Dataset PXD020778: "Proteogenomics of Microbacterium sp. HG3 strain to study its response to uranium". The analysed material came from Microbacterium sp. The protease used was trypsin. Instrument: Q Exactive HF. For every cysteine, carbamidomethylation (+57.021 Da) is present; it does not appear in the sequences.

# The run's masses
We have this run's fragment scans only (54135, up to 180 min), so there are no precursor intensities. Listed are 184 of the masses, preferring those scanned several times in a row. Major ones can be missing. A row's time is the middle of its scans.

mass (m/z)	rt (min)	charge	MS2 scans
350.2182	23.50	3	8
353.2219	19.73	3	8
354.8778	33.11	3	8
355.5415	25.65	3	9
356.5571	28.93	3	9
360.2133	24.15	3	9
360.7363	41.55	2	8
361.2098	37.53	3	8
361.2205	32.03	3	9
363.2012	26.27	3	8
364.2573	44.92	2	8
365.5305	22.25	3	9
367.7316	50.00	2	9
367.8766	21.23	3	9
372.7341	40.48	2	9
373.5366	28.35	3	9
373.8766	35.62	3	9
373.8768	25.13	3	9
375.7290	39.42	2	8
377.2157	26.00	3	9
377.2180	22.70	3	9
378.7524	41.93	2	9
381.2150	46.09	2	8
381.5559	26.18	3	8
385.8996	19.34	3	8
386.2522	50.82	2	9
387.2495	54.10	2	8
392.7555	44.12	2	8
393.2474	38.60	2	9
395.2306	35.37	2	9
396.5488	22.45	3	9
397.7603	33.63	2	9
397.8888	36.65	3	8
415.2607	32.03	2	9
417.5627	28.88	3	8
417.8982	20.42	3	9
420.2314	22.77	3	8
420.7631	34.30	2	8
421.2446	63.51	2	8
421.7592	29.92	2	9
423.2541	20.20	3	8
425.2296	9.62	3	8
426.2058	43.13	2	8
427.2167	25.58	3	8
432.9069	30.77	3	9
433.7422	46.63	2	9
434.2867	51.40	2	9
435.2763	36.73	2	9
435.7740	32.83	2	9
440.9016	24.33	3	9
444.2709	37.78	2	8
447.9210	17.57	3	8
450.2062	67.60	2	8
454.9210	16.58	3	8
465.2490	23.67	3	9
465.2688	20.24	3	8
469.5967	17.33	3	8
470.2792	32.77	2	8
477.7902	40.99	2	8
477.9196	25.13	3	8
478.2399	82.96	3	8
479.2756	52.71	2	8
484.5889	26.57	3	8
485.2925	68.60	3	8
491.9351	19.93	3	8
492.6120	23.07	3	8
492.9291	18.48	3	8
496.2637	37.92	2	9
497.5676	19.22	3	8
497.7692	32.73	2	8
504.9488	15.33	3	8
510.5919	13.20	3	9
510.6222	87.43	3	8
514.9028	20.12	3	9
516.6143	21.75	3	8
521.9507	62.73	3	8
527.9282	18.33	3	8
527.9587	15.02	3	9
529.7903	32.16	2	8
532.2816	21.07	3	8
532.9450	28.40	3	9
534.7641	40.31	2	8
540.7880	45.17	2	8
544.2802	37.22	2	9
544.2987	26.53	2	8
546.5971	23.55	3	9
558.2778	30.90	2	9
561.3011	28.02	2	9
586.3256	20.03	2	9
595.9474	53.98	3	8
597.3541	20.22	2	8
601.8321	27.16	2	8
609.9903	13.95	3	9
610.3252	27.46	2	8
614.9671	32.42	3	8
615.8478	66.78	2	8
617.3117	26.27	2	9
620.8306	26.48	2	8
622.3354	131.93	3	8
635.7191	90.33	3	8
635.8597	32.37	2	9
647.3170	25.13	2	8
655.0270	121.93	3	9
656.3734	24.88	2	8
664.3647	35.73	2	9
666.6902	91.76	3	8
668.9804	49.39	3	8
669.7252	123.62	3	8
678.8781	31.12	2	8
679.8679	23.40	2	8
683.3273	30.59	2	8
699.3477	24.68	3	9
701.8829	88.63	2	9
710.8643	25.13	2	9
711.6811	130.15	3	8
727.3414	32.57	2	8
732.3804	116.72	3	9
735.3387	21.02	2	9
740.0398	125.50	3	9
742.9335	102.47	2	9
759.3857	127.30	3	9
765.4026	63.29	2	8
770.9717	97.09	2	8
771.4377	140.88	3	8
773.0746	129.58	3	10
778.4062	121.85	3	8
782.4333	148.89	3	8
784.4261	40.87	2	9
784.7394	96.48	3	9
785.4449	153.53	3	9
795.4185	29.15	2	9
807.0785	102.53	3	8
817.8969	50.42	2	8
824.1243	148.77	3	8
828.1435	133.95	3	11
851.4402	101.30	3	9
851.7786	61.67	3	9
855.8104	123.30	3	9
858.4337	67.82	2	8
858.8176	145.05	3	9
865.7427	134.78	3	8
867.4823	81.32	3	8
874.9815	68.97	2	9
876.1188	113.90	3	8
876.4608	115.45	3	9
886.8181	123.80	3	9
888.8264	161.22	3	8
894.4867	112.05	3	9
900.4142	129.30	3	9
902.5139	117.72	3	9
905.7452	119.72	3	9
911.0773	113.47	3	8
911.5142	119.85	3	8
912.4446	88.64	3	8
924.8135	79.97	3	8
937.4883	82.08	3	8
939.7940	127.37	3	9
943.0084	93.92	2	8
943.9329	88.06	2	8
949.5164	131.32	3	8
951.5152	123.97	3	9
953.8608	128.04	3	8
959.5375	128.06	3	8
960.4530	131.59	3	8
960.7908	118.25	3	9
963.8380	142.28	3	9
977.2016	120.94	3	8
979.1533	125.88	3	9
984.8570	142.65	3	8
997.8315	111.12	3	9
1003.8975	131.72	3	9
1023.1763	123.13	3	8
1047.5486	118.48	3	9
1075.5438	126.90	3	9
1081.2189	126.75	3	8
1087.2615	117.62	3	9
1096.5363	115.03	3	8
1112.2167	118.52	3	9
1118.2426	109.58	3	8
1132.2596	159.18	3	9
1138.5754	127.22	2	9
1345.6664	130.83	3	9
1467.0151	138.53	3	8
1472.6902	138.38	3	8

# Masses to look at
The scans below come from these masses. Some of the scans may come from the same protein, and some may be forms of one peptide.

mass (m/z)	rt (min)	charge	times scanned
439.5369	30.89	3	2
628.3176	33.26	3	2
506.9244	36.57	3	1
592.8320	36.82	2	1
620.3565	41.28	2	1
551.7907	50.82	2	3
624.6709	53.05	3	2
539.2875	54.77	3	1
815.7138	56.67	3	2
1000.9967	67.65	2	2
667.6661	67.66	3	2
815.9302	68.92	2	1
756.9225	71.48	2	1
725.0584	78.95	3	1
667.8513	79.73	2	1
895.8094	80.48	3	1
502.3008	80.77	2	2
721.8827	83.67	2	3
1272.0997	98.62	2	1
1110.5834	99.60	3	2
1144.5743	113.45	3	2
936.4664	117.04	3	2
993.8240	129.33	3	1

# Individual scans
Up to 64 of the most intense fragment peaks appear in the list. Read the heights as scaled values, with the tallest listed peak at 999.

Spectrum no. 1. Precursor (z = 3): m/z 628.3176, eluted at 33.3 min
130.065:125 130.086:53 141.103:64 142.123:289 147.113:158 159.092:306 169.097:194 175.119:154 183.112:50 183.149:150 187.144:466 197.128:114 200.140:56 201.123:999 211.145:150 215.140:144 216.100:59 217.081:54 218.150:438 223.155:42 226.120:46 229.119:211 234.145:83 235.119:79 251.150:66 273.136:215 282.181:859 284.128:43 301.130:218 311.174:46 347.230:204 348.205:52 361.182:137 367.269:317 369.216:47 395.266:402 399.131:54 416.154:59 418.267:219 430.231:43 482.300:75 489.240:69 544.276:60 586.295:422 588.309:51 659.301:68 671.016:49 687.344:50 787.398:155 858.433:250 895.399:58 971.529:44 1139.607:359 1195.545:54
Proposed peptide: ITNWNDPAIAKDNPDAK
Confidence in the match: 0.99
Protein: Phosphate-binding protein (pstS, A0AAD3ZZ15, Microbacterium maritypicum)
Ions assigned: {"130.086": "y1-NH3", "141.103": "PA-CO internal", "147.113": "y1", "159.092": "immonium W", "169.097": "PA internal", "187.144": "a2", "197.128": "b2-H2O", "200.140": "y2-H2O", "201.123": "y2-NH3", "215.140": "b2", "216.100": "TN internal", "218.150": "y2", "273.136": "NW-CO internal", "282.181": "PAI internal", "301.130": "NW internal", "311.174": "b3-H2O", "416.154": "WND internal", "430.231": "y4", "544.276": "y5", "659.301": "y6", "787.398": "y7", "858.433": "y8", "895.399": "b8-NH3", "971.529": "y9", "1139.607": "y11"}
Apparently also in the isolation window: DIAPHLTTDDDTPQGER, 3+, precursor 627.63. Ions: y1 175.119, b2 229.119, y3 361.182, y4 489.240, y5 586.295, y6 687.344

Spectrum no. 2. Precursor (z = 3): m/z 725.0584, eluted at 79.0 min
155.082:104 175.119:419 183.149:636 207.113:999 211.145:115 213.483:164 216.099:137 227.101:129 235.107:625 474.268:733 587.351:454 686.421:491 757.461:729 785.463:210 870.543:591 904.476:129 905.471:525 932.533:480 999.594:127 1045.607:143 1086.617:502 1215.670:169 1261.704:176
Proposed peptide: none found
Several fragments fit a peptide of similar m/z: AYESELAVLGIER, 2+, precursor 725.38. Ions: y1 175.119, b2 235.107, y4 474.268, y5 587.351, y6 686.421, y7 757.461, y8 870.543, y10 1086.617

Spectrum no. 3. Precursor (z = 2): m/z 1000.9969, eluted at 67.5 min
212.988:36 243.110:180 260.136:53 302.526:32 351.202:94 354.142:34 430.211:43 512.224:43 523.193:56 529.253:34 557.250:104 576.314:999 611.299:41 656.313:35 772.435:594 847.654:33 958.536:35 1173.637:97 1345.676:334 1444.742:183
Proposed peptide: GANQWVGDSQSVPVPQGFK
Confidence in the match: 0.90
Ions assigned: {"243.110": "b3", "351.202": "y3", "354.142": "b4-NH3", "430.211": "PQGF internal", "529.253": "a5", "557.250": "b5", "576.314": "y5", "656.313": "b6", "772.435": "y7", "958.536": "y9", "1173.637": "y11", "1345.676": "y13", "1444.742": "y14"}

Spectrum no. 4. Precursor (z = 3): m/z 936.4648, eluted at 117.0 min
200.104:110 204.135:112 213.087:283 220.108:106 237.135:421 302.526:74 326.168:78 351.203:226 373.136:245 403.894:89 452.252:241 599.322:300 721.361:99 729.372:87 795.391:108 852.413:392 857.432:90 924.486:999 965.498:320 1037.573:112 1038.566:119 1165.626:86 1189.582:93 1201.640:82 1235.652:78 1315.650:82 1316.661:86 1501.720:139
Proposed peptide: VHPAGFWGLQAAAGEDYLPDIFTFGK
Confidence in the match: 0.99
Protein: a variant or close relative of Glutamate-1-semialdehyde 2,1-aminomutase (NMQ05_16285, A0ACD4B5E0, Microbacterium maritypicum)
Ions assigned: {"200.104": "QA internal", "204.135": "y2", "213.087": "PD internal", "237.135": "b2", "351.203": "y3", "373.136": "AGED internal", "452.252": "y4", "599.322": "y5", "721.361": "PDIFTF internal", "795.391": "b7", "852.413": "b8", "924.486": "y8", "965.498": "b9", "1037.573": "y9", "1235.652": "b12", "1315.650": "y11", "1316.661": "y11 isotope", "1501.720": "y13"}

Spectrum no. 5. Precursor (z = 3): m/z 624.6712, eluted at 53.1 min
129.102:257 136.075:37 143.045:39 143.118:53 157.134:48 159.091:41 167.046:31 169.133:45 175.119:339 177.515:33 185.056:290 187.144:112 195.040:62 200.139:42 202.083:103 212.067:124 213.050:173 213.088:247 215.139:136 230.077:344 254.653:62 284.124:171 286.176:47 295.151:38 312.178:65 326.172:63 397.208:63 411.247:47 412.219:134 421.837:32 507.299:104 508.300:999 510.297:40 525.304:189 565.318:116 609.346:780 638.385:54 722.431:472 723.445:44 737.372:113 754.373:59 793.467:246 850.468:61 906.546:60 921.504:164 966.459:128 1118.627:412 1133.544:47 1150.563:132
Proposed peptide: DNPDAKLPDLAITPVHR
Confidence in the match: 0.99
Protein: Phosphate-binding protein (pstS, A0AAD3ZZ15, Microbacterium maritypicum)
Ions assigned: {"175.119": "y1", "187.144": "IT-CO internal", "200.139": "AK internal", "202.083": "a2", "212.067": "b2-H2O", "213.050": "b2-NH3", "213.088": "PD internal", "215.139": "IT internal", "230.077": "b2", "254.653": "y4(2+)", "284.124": "PDA internal", "286.176": "AIT internal", "295.151": "y2-NH3", "312.178": "y2", "326.172": "LPD internal", "397.208": "PDLA internal", "411.247": "y3", "412.219": "PDAK internal", "508.300": "y4", "525.304": "PDAKL internal", "609.346": "y5", "722.431": "y6", "754.373": "b7", "793.467": "y7", "906.546": "y8", "966.459": "b9", "1118.627": "y10", "1133.544": "b11-NH3", "1150.563": "b11"}

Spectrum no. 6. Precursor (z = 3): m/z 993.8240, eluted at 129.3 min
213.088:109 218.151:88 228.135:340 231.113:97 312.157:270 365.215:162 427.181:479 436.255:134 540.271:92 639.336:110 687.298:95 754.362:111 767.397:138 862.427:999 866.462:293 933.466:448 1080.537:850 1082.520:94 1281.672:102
Proposed peptide: LNPDVDLVDTLNGGEFTVFAPVDDAFAK
Confidence in the match: 0.90
Protein: Fasciclin domain-containing protein (NMQ05_13800, A0ACD4B3F6, Microbacterium maritypicum)
Ions assigned: {"213.088": "PD internal", "218.151": "y2", "228.135": "b2", "312.157": "PDV internal", "365.215": "y3", "427.181": "PDVD internal", "436.255": "y4", "639.336": "PDVDLV internal", "767.397": "b7", "862.427": "y8", "866.462": "b8", "933.466": "y9", "1080.537": "y10", "1082.520": "b10"}

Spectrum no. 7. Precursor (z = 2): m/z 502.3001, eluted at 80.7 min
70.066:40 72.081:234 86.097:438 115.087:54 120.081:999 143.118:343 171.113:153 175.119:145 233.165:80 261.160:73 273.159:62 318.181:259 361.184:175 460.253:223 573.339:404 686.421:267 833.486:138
Proposed peptide: LGLFEAVVR
Confidence in the match: 0.60
Alternatives: LGFLEAVVR (confidence 0.30)
Protein: TetR family transcriptional regulator (RSA3_00540, A0A147FCH3, Microbacterium testaceum), if the peptide is right
Ions assigned, taking the likeliest candidate: {"72.081": "immonium V", "86.097": "immonium L/I", "120.081": "immonium F", "143.118": "a2", "171.113": "b2", "175.119": "y1", "233.165": "LF-CO internal", "261.160": "LF internal", "318.181": "GLF internal", "573.339": "y5", "833.486": "y7"}

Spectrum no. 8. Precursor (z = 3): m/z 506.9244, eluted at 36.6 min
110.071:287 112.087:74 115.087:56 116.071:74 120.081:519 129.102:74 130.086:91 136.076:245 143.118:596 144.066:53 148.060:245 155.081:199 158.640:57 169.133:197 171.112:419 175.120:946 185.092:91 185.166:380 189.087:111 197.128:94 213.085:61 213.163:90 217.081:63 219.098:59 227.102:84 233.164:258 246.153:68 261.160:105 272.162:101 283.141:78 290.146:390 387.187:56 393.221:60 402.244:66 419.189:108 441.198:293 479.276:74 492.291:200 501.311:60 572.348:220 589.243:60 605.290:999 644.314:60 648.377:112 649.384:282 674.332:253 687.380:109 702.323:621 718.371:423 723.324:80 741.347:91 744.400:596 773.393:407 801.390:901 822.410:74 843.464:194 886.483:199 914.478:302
Proposed peptide: MERDGLVIVSEDR
Confidence in the match: 0.99
Protein: DtxR family transcriptional regulator (F6W70_04060, A0A4Y4B1N6, Microbacterium maritypicum)
Ions assigned: {"112.087": "immonium R-NH3", "175.120": "y1", "290.146": "y2", "419.189": "y3", "589.243": "b5", "605.290": "y5", "674.332": "a6", "702.323": "b6", "718.371": "y6", "773.393": "a7", "801.390": "b7", "886.483": "a8", "914.478": "b8"}
Apparently also in the isolation window: GLVGDAVQVR, 2+, precursor 507.29. Ions: b2 171.112, y3 402.244, y4 501.311, y5 572.348, y6 687.380, y7 744.400, y8 843.464

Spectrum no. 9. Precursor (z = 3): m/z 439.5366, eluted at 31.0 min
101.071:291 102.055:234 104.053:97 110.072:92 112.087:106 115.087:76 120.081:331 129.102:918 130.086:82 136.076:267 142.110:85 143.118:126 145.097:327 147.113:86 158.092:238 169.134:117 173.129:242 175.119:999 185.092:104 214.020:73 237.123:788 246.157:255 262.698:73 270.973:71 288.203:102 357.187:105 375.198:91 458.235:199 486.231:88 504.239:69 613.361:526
Proposed peptide: unassigned

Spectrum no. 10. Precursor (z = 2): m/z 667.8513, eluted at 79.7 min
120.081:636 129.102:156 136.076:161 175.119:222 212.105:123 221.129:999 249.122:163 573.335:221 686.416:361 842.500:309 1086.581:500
Proposed peptide: TFDEGVIGLVQ(deam)R
Confidence in the match: 0.85
Alternatives: something unlisted (confidence 0.15)
Protein: DtxR family transcriptional regulator (F6W70_04060, A0A4Y4B1N6, Microbacterium maritypicum)
Ions assigned: {"120.081": "immonium F", "175.119": "y1", "221.129": "a2", "249.122": "b2", "573.335": "y5", "686.416": "y6", "842.500": "y8", "1086.581": "y10"}

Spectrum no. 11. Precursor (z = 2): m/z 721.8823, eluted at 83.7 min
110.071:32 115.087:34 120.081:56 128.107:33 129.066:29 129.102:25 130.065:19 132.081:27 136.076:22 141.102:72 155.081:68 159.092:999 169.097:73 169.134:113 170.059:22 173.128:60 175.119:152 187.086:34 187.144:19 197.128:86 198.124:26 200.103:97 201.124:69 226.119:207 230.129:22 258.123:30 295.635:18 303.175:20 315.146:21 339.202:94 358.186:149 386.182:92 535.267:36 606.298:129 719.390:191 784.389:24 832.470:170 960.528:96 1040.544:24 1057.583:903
Proposed peptide: AGAWPQLLATMQR
Confidence in the match: 0.99
Protein: 3-dehydroquinate synthase (aroB, A0AAJ5VEB3, Microbacterium maritypicum)
Ions assigned: {"129.066": "b2", "159.092": "immonium W", "175.119": "y1", "198.124": "PQ-CO internal", "200.103": "b3", "226.119": "PQ internal", "230.129": "AW-CO internal", "258.123": "AW internal", "303.175": "y2", "315.146": "GAW internal", "339.202": "PQL internal", "358.186": "a4", "386.182": "b4", "535.267": "y4", "606.298": "y5", "719.390": "y6", "832.470": "y7", "960.528": "y8", "1057.583": "y9"}

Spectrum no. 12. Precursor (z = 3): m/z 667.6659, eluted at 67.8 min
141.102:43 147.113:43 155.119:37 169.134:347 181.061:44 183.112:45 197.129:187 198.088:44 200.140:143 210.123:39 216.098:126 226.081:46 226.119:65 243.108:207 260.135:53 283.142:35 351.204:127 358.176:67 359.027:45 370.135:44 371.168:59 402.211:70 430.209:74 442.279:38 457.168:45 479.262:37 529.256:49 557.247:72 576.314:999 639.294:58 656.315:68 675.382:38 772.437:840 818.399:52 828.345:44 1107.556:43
The same neutral mass as scan 3, in a different charge state and at about the same time. The peaks in common include that scan's b3, b5, b6, y3, y5 and y7.
Proposed peptide: GANQWVGDSQSVPVPQGFK
Confidence in the match: 0.99
Ions assigned: {"147.113": "y1", "169.134": "VP-CO internal", "197.129": "VP internal", "198.088": "SQ-H2O internal", "216.098": "SQ internal", "226.081": "b3-NH3", "226.119": "PQ internal", "243.108": "b3", "283.142": "PQG internal", "351.204": "y3", "371.168": "b4", "430.209": "PQGF internal", "479.262": "y4", "529.256": "a5", "557.247": "b5", "576.314": "y5", "639.294": "b6-NH3", "656.315": "b6", "675.382": "y6", "772.437": "y7"}

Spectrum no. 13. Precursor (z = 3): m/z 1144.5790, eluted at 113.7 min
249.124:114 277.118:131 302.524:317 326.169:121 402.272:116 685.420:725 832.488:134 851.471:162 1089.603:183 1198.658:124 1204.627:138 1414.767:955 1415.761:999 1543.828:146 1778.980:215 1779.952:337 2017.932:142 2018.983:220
Proposed peptide: VGGVGRPLDWSAATSWTFEPLDGEAFPSVALAK
Confidence in the match: 0.90
Ions assigned: {"249.124": "TF internal", "277.118": "FE internal", "402.272": "y4", "685.420": "y7", "832.488": "y8", "851.471": "b9", "1089.603": "y11", "1204.627": "y12", "1414.767": "y14", "1415.761": "y14 isotope", "1543.828": "y15"}

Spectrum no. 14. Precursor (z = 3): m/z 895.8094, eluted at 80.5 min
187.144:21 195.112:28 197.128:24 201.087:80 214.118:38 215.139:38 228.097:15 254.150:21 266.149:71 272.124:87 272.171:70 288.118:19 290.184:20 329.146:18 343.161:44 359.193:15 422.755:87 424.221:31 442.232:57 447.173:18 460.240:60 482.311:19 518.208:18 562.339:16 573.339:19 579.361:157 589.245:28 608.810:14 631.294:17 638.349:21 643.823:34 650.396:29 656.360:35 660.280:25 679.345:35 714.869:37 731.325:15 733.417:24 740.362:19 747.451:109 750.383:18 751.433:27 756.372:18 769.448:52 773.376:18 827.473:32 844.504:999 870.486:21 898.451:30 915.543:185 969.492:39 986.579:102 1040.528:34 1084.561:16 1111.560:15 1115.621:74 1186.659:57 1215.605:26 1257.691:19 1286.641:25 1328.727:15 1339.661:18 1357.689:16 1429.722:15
Proposed peptide: LTGSTPVITSEEAAAAAEAAPPAPPLPR
Confidence in the match: 0.90
Alternatives: LTGSTPVISTEEAAAAAEAAPPAPPLPR (confidence 0.05)
Ions assigned, taking the likeliest candidate: {"187.144": "a2", "195.112": "PP internal", "197.128": "b2-H2O", "201.087": "EA internal", "214.118": "AAA internal", "215.139": "b2", "254.150": "b3-H2O", "266.149": "APP internal", "272.124": "EAA internal", "272.171": "y2", "290.184": "y5(2+)", "343.161": "GSTP internal", "359.193": "b4", "422.755": "y8(2+)", "442.232": "b5-H2O", "447.173": "TSEE internal", "460.240": "b5", "482.311": "y4", "562.339": "y5-NH3", "573.339": "PPAPPL internal", "579.361": "y5", "638.349": "b7-H2O", "650.396": "y6", "656.360": "b7", "747.451": "y7", "751.433": "b8-H2O", "769.448": "b8", "827.473": "y8-NH3", "844.504": "y8", "870.486": "b9", "915.543": "y9", "986.579": "y10", "1115.621": "y11", "1186.659": "y12", "1215.605": "b12", "1257.691": "y13", "1286.641": "b13", "1328.727": "y14", "1357.689": "b14"}

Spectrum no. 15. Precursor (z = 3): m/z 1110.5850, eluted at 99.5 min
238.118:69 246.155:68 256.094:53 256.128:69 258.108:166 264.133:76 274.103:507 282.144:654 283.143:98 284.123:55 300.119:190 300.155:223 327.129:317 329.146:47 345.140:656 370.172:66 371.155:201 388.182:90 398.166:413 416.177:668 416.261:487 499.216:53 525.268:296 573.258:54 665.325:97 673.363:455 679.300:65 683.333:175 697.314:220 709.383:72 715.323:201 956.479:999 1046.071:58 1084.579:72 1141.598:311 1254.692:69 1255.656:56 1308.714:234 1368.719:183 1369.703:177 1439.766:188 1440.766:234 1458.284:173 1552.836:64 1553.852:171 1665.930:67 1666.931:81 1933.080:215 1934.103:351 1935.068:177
Proposed peptide: SADAAPTTPGALADGTPVALLANLGKPADAADAVAR
Confidence in the match: 0.90
Ions assigned: {"238.118": "TPG-H2O internal", "246.155": "y2", "256.094": "b3-H2O", "256.128": "TPG internal", "258.108": "ADA internal", "274.103": "b3", "282.144": "PTT-H2O internal", "284.123": "PAD internal", "300.155": "PTT internal", "327.129": "b4-H2O", "329.146": "ADAA internal", "345.140": "b4", "371.155": "DGTP internal", "388.182": "a5", "398.166": "b5-H2O", "416.177": "b5", "416.261": "y4", "525.268": "PTTPGA internal", "673.363": "y7", "697.314": "b8-H2O", "715.323": "b8", "956.479": "y10", "1046.071": "y22(2+)", "1084.579": "y11", "1141.598": "y12", "1254.692": "y13", "1368.719": "y14", "1439.766": "y15", "1440.766": "y15 isotope", "1552.836": "y16", "1665.930": "y17", "1666.931": "y17 isotope", "1933.080": "y20"}

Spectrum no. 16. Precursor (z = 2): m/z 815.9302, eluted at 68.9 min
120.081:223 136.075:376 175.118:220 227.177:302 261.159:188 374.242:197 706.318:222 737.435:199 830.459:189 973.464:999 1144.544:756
Proposed peptide: ILFLGNPAVSQSNDR
Confidence in the match: 0.90
Protein: LacI family transcriptional regulator (NMQ05_16060, A0ACD4B4K3, Microbacterium maritypicum)
Ions assigned: {"120.081": "immonium F", "175.118": "y1", "227.177": "b2", "261.159": "LF internal", "374.242": "b3", "706.318": "y6", "737.435": "b7-H2O", "973.464": "y9", "1144.544": "y11"}

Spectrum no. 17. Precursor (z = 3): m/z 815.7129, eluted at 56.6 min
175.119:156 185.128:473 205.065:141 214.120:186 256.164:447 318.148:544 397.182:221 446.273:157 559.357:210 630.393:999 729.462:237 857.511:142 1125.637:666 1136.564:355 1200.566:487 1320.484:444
Proposed peptide: SGMCNICHTMQPGNQVALLSAR
Confidence in the match: 0.90
Protein: FBP domain-containing protein (PWF71_04070, A0AAJ6APN6, Microbacterium maritypicum)
Ions assigned: {"175.119": "y1", "185.128": "AL internal", "397.182": "QPGN internal", "446.273": "y4", "559.357": "y5", "630.393": "y6", "729.462": "y7", "1125.637": "y11", "1320.484": "b11"}

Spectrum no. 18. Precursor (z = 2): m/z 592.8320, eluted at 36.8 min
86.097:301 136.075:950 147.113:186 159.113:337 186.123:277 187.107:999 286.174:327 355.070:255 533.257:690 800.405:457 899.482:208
Proposed peptide: SVVVGPIPDSSK
Confidence in the match: 0.90
Protein: LacI family transcriptional regulator (NMQ05_16060, A0ACD4B4K3, Microbacterium maritypicum)
Ions assigned: {"86.097": "immonium L/I", "147.113": "y1", "159.113": "a2", "187.107": "b2", "286.174": "b3", "533.257": "y5", "800.405": "y8", "899.482": "y9"}

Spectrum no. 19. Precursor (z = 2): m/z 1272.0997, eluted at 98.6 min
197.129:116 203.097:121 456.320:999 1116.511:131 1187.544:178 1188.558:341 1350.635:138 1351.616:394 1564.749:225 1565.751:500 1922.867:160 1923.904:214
Proposed peptide: ATVDAYDGSVTLYAWDDEDPVLK
Confidence in the match: 0.90
Ions assigned: {"197.129": "PV internal", "456.320": "y4", "1116.511": "y9", "1187.544": "y10", "1350.635": "y11", "1564.749": "y13", "1922.867": "y17"}

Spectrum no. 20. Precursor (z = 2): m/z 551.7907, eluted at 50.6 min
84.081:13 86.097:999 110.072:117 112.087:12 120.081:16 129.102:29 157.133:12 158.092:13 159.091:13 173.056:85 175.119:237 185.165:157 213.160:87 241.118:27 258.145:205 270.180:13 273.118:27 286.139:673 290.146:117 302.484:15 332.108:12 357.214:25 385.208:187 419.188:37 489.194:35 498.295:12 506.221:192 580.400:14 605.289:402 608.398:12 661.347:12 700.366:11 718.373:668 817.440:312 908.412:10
Against scan 8, the neutral mass is about 416.18 Da lighter. Shared peaks include scan 8's y1, y2, y3, y5 and y6. Moved by the same mass: that scan's b5 to 173.056 (b2 here), b6 to 286.139 (b3 here), b7 to 385.208 (b4 here), b8 to 498.295 (b5 here).
Proposed peptide: DGLVIVSEDR
Confidence in the match: 0.99
Protein: DtxR family transcriptional regulator (F6W70_04060, A0A4Y4B1N6, Microbacterium maritypicum)
Ions assigned: {"86.097": "immonium L/I", "112.087": "immonium R-NH3", "158.092": "y1-NH3", "173.056": "b2", "175.119": "y1", "185.165": "LV-CO internal", "213.160": "LV internal", "258.145": "a3", "270.180": "GLV internal", "273.118": "y2-NH3", "286.139": "b3", "290.146": "y2", "332.108": "SED internal", "357.214": "a4", "385.208": "b4", "419.188": "y3", "489.194": "y4-NH3", "498.295": "b5", "506.221": "y4", "605.289": "y5", "700.366": "y6-H2O", "718.373": "y6", "817.440": "y7"}

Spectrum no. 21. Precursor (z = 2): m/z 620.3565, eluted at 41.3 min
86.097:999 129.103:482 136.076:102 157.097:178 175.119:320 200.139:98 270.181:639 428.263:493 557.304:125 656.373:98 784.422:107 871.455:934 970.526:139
Proposed peptide: GVLVSQVEPGVR
Confidence in the match: 0.99
Protein: glycine dehydrogenase (aminomethyl-transferring) (F6W70_11045, A0AAD3ZY13, Microbacterium maritypicum)
Ions assigned: {"86.097": "immonium L/I", "129.103": "a2", "157.097": "b2", "175.119": "y1", "270.181": "b3", "428.263": "y4", "557.304": "y5", "656.373": "y6", "784.422": "y7", "871.455": "y8", "970.526": "y9"}

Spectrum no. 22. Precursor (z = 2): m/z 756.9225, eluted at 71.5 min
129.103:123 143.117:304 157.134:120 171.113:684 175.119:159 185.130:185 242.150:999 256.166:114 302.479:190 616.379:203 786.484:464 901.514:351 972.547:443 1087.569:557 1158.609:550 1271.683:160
Proposed peptide: AVALADADGLGAVTIR
Confidence in the match: 0.99
Ions assigned: {"143.117": "a2", "157.134": "AL-CO internal", "171.113": "b2", "175.119": "y1", "185.130": "AL internal", "242.150": "b3", "256.166": "ALA internal", "616.379": "y6", "786.484": "y8", "901.514": "y9", "972.547": "y10", "1087.569": "y11", "1158.609": "y12", "1271.683": "y13"}

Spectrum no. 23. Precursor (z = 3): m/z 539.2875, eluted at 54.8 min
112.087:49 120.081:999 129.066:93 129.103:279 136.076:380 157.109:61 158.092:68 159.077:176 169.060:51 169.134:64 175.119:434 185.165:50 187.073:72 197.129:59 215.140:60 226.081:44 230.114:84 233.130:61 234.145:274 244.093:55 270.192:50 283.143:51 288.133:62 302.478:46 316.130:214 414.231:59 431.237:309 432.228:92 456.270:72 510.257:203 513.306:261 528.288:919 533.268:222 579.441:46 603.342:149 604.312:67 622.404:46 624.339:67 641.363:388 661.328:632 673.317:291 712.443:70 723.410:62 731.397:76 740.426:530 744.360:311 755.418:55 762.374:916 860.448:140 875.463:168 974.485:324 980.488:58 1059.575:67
Proposed peptide: RIWFQENLPGAGAR at M+1
Confidence in the match: 0.99
Ions assigned: {"112.087": "immonium R-NH3", "120.081": "immonium F", "157.109": "y1-H2O", "158.092": "y1-NH3", "175.119": "y1", "270.192": "b2", "431.237": "y5", "456.270": "b3", "528.288": "y6", "603.342": "b4", "624.339": "y7-NH3", "641.363": "y7", "731.397": "b5", "755.418": "y8", "860.448": "b6", "974.485": "b7"}

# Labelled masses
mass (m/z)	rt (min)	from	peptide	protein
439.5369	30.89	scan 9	unassigned	-
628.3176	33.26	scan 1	ITNWNDPAIAKDNPDAK	pstS
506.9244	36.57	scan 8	MERDGLVIVSEDR	DtxR family transcriptional regulator (A0A4Y4B1N6)
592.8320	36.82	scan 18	SVVVGPIPDSSK	LacI family transcriptional regulator (A0ACD4B4K3)
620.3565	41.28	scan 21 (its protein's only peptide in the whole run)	GVLVSQVEPGVR	glycine dehydrogenase (aminomethyl-transferring) (A0AAD3ZY13) (rests on one peptide)
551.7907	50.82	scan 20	DGLVIVSEDR	DtxR family transcriptional regulator (A0A4Y4B1N6)
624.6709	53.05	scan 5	DNPDAKLPDLAITPVHR	pstS
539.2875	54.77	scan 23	RIWFQENLPGAGAR at M+1	-
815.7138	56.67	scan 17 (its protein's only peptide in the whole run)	SGMCNICHTMQPGNQVALLSAR	FBP domain-containing protein (A0AAJ6APN6) (rests on one peptide)
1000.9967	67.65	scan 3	GANQWVGDSQSVPVPQGFK	-
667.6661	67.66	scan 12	GANQWVGDSQSVPVPQGFK	-
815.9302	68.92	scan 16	ILFLGNPAVSQSNDR	LacI family transcriptional regulator (A0ACD4B4K3)
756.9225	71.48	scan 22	AVALADADGLGAVTIR	-
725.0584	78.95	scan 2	unassigned	-
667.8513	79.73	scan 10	TFDEGVIGLVQ(deam)R	DtxR family transcriptional regulator (A0A4Y4B1N6)
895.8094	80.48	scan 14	LTGSTPVITSEEAAAAAEAAPPAPPLPR	-
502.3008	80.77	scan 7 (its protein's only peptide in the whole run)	LGLFEAVVR (uncertain)	TetR family transcriptional regulator (A0A147FCH3), if the peptide is right (rests on one peptide)
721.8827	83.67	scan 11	AGAWPQLLATMQR	aroB
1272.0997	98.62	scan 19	ATVDAYDGSVTLYAWDDEDPVLK	-
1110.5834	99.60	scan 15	SADAAPTTPGALADGTPVALLANLGKPADAADAVAR	-
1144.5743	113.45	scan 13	VGGVGRPLDWSAATSWTFEPLDGEAFPSVALAK	-
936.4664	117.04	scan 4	VHPAGFWGLQAAAGEDYLPDIFTFGK	a variant or close relative of Glutamate-1-semialdehyde 2,1-aminomutase (A0ACD4B5E0)
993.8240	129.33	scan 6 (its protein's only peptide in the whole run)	LNPDVDLVDTLNGGEFTVFAPVDDAFAK	Fasciclin domain-containing protein (A0ACD4B3F6) (rests on one peptide)

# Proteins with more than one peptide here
- Scans 1 and 5: 2 peptides of Phosphate-binding protein (pstS, A0AAD3ZZ15, Microbacterium maritypicum). These scans cover residues 159-186 of its 368 residues.
- Scans 8, 10 and 20: 3 peptides of DtxR family transcriptional regulator (F6W70_04060, A0A4Y4B1N6, Microbacterium maritypicum). These scans cover residues 48-60 and 145-156 of its 233 residues.
- Scans 16 and 18: 2 peptides of LacI family transcriptional regulator (NMQ05_16060, A0ACD4B4K3, Microbacterium maritypicum). These scans cover residues 142-153 and 180-194 of its 333 residues.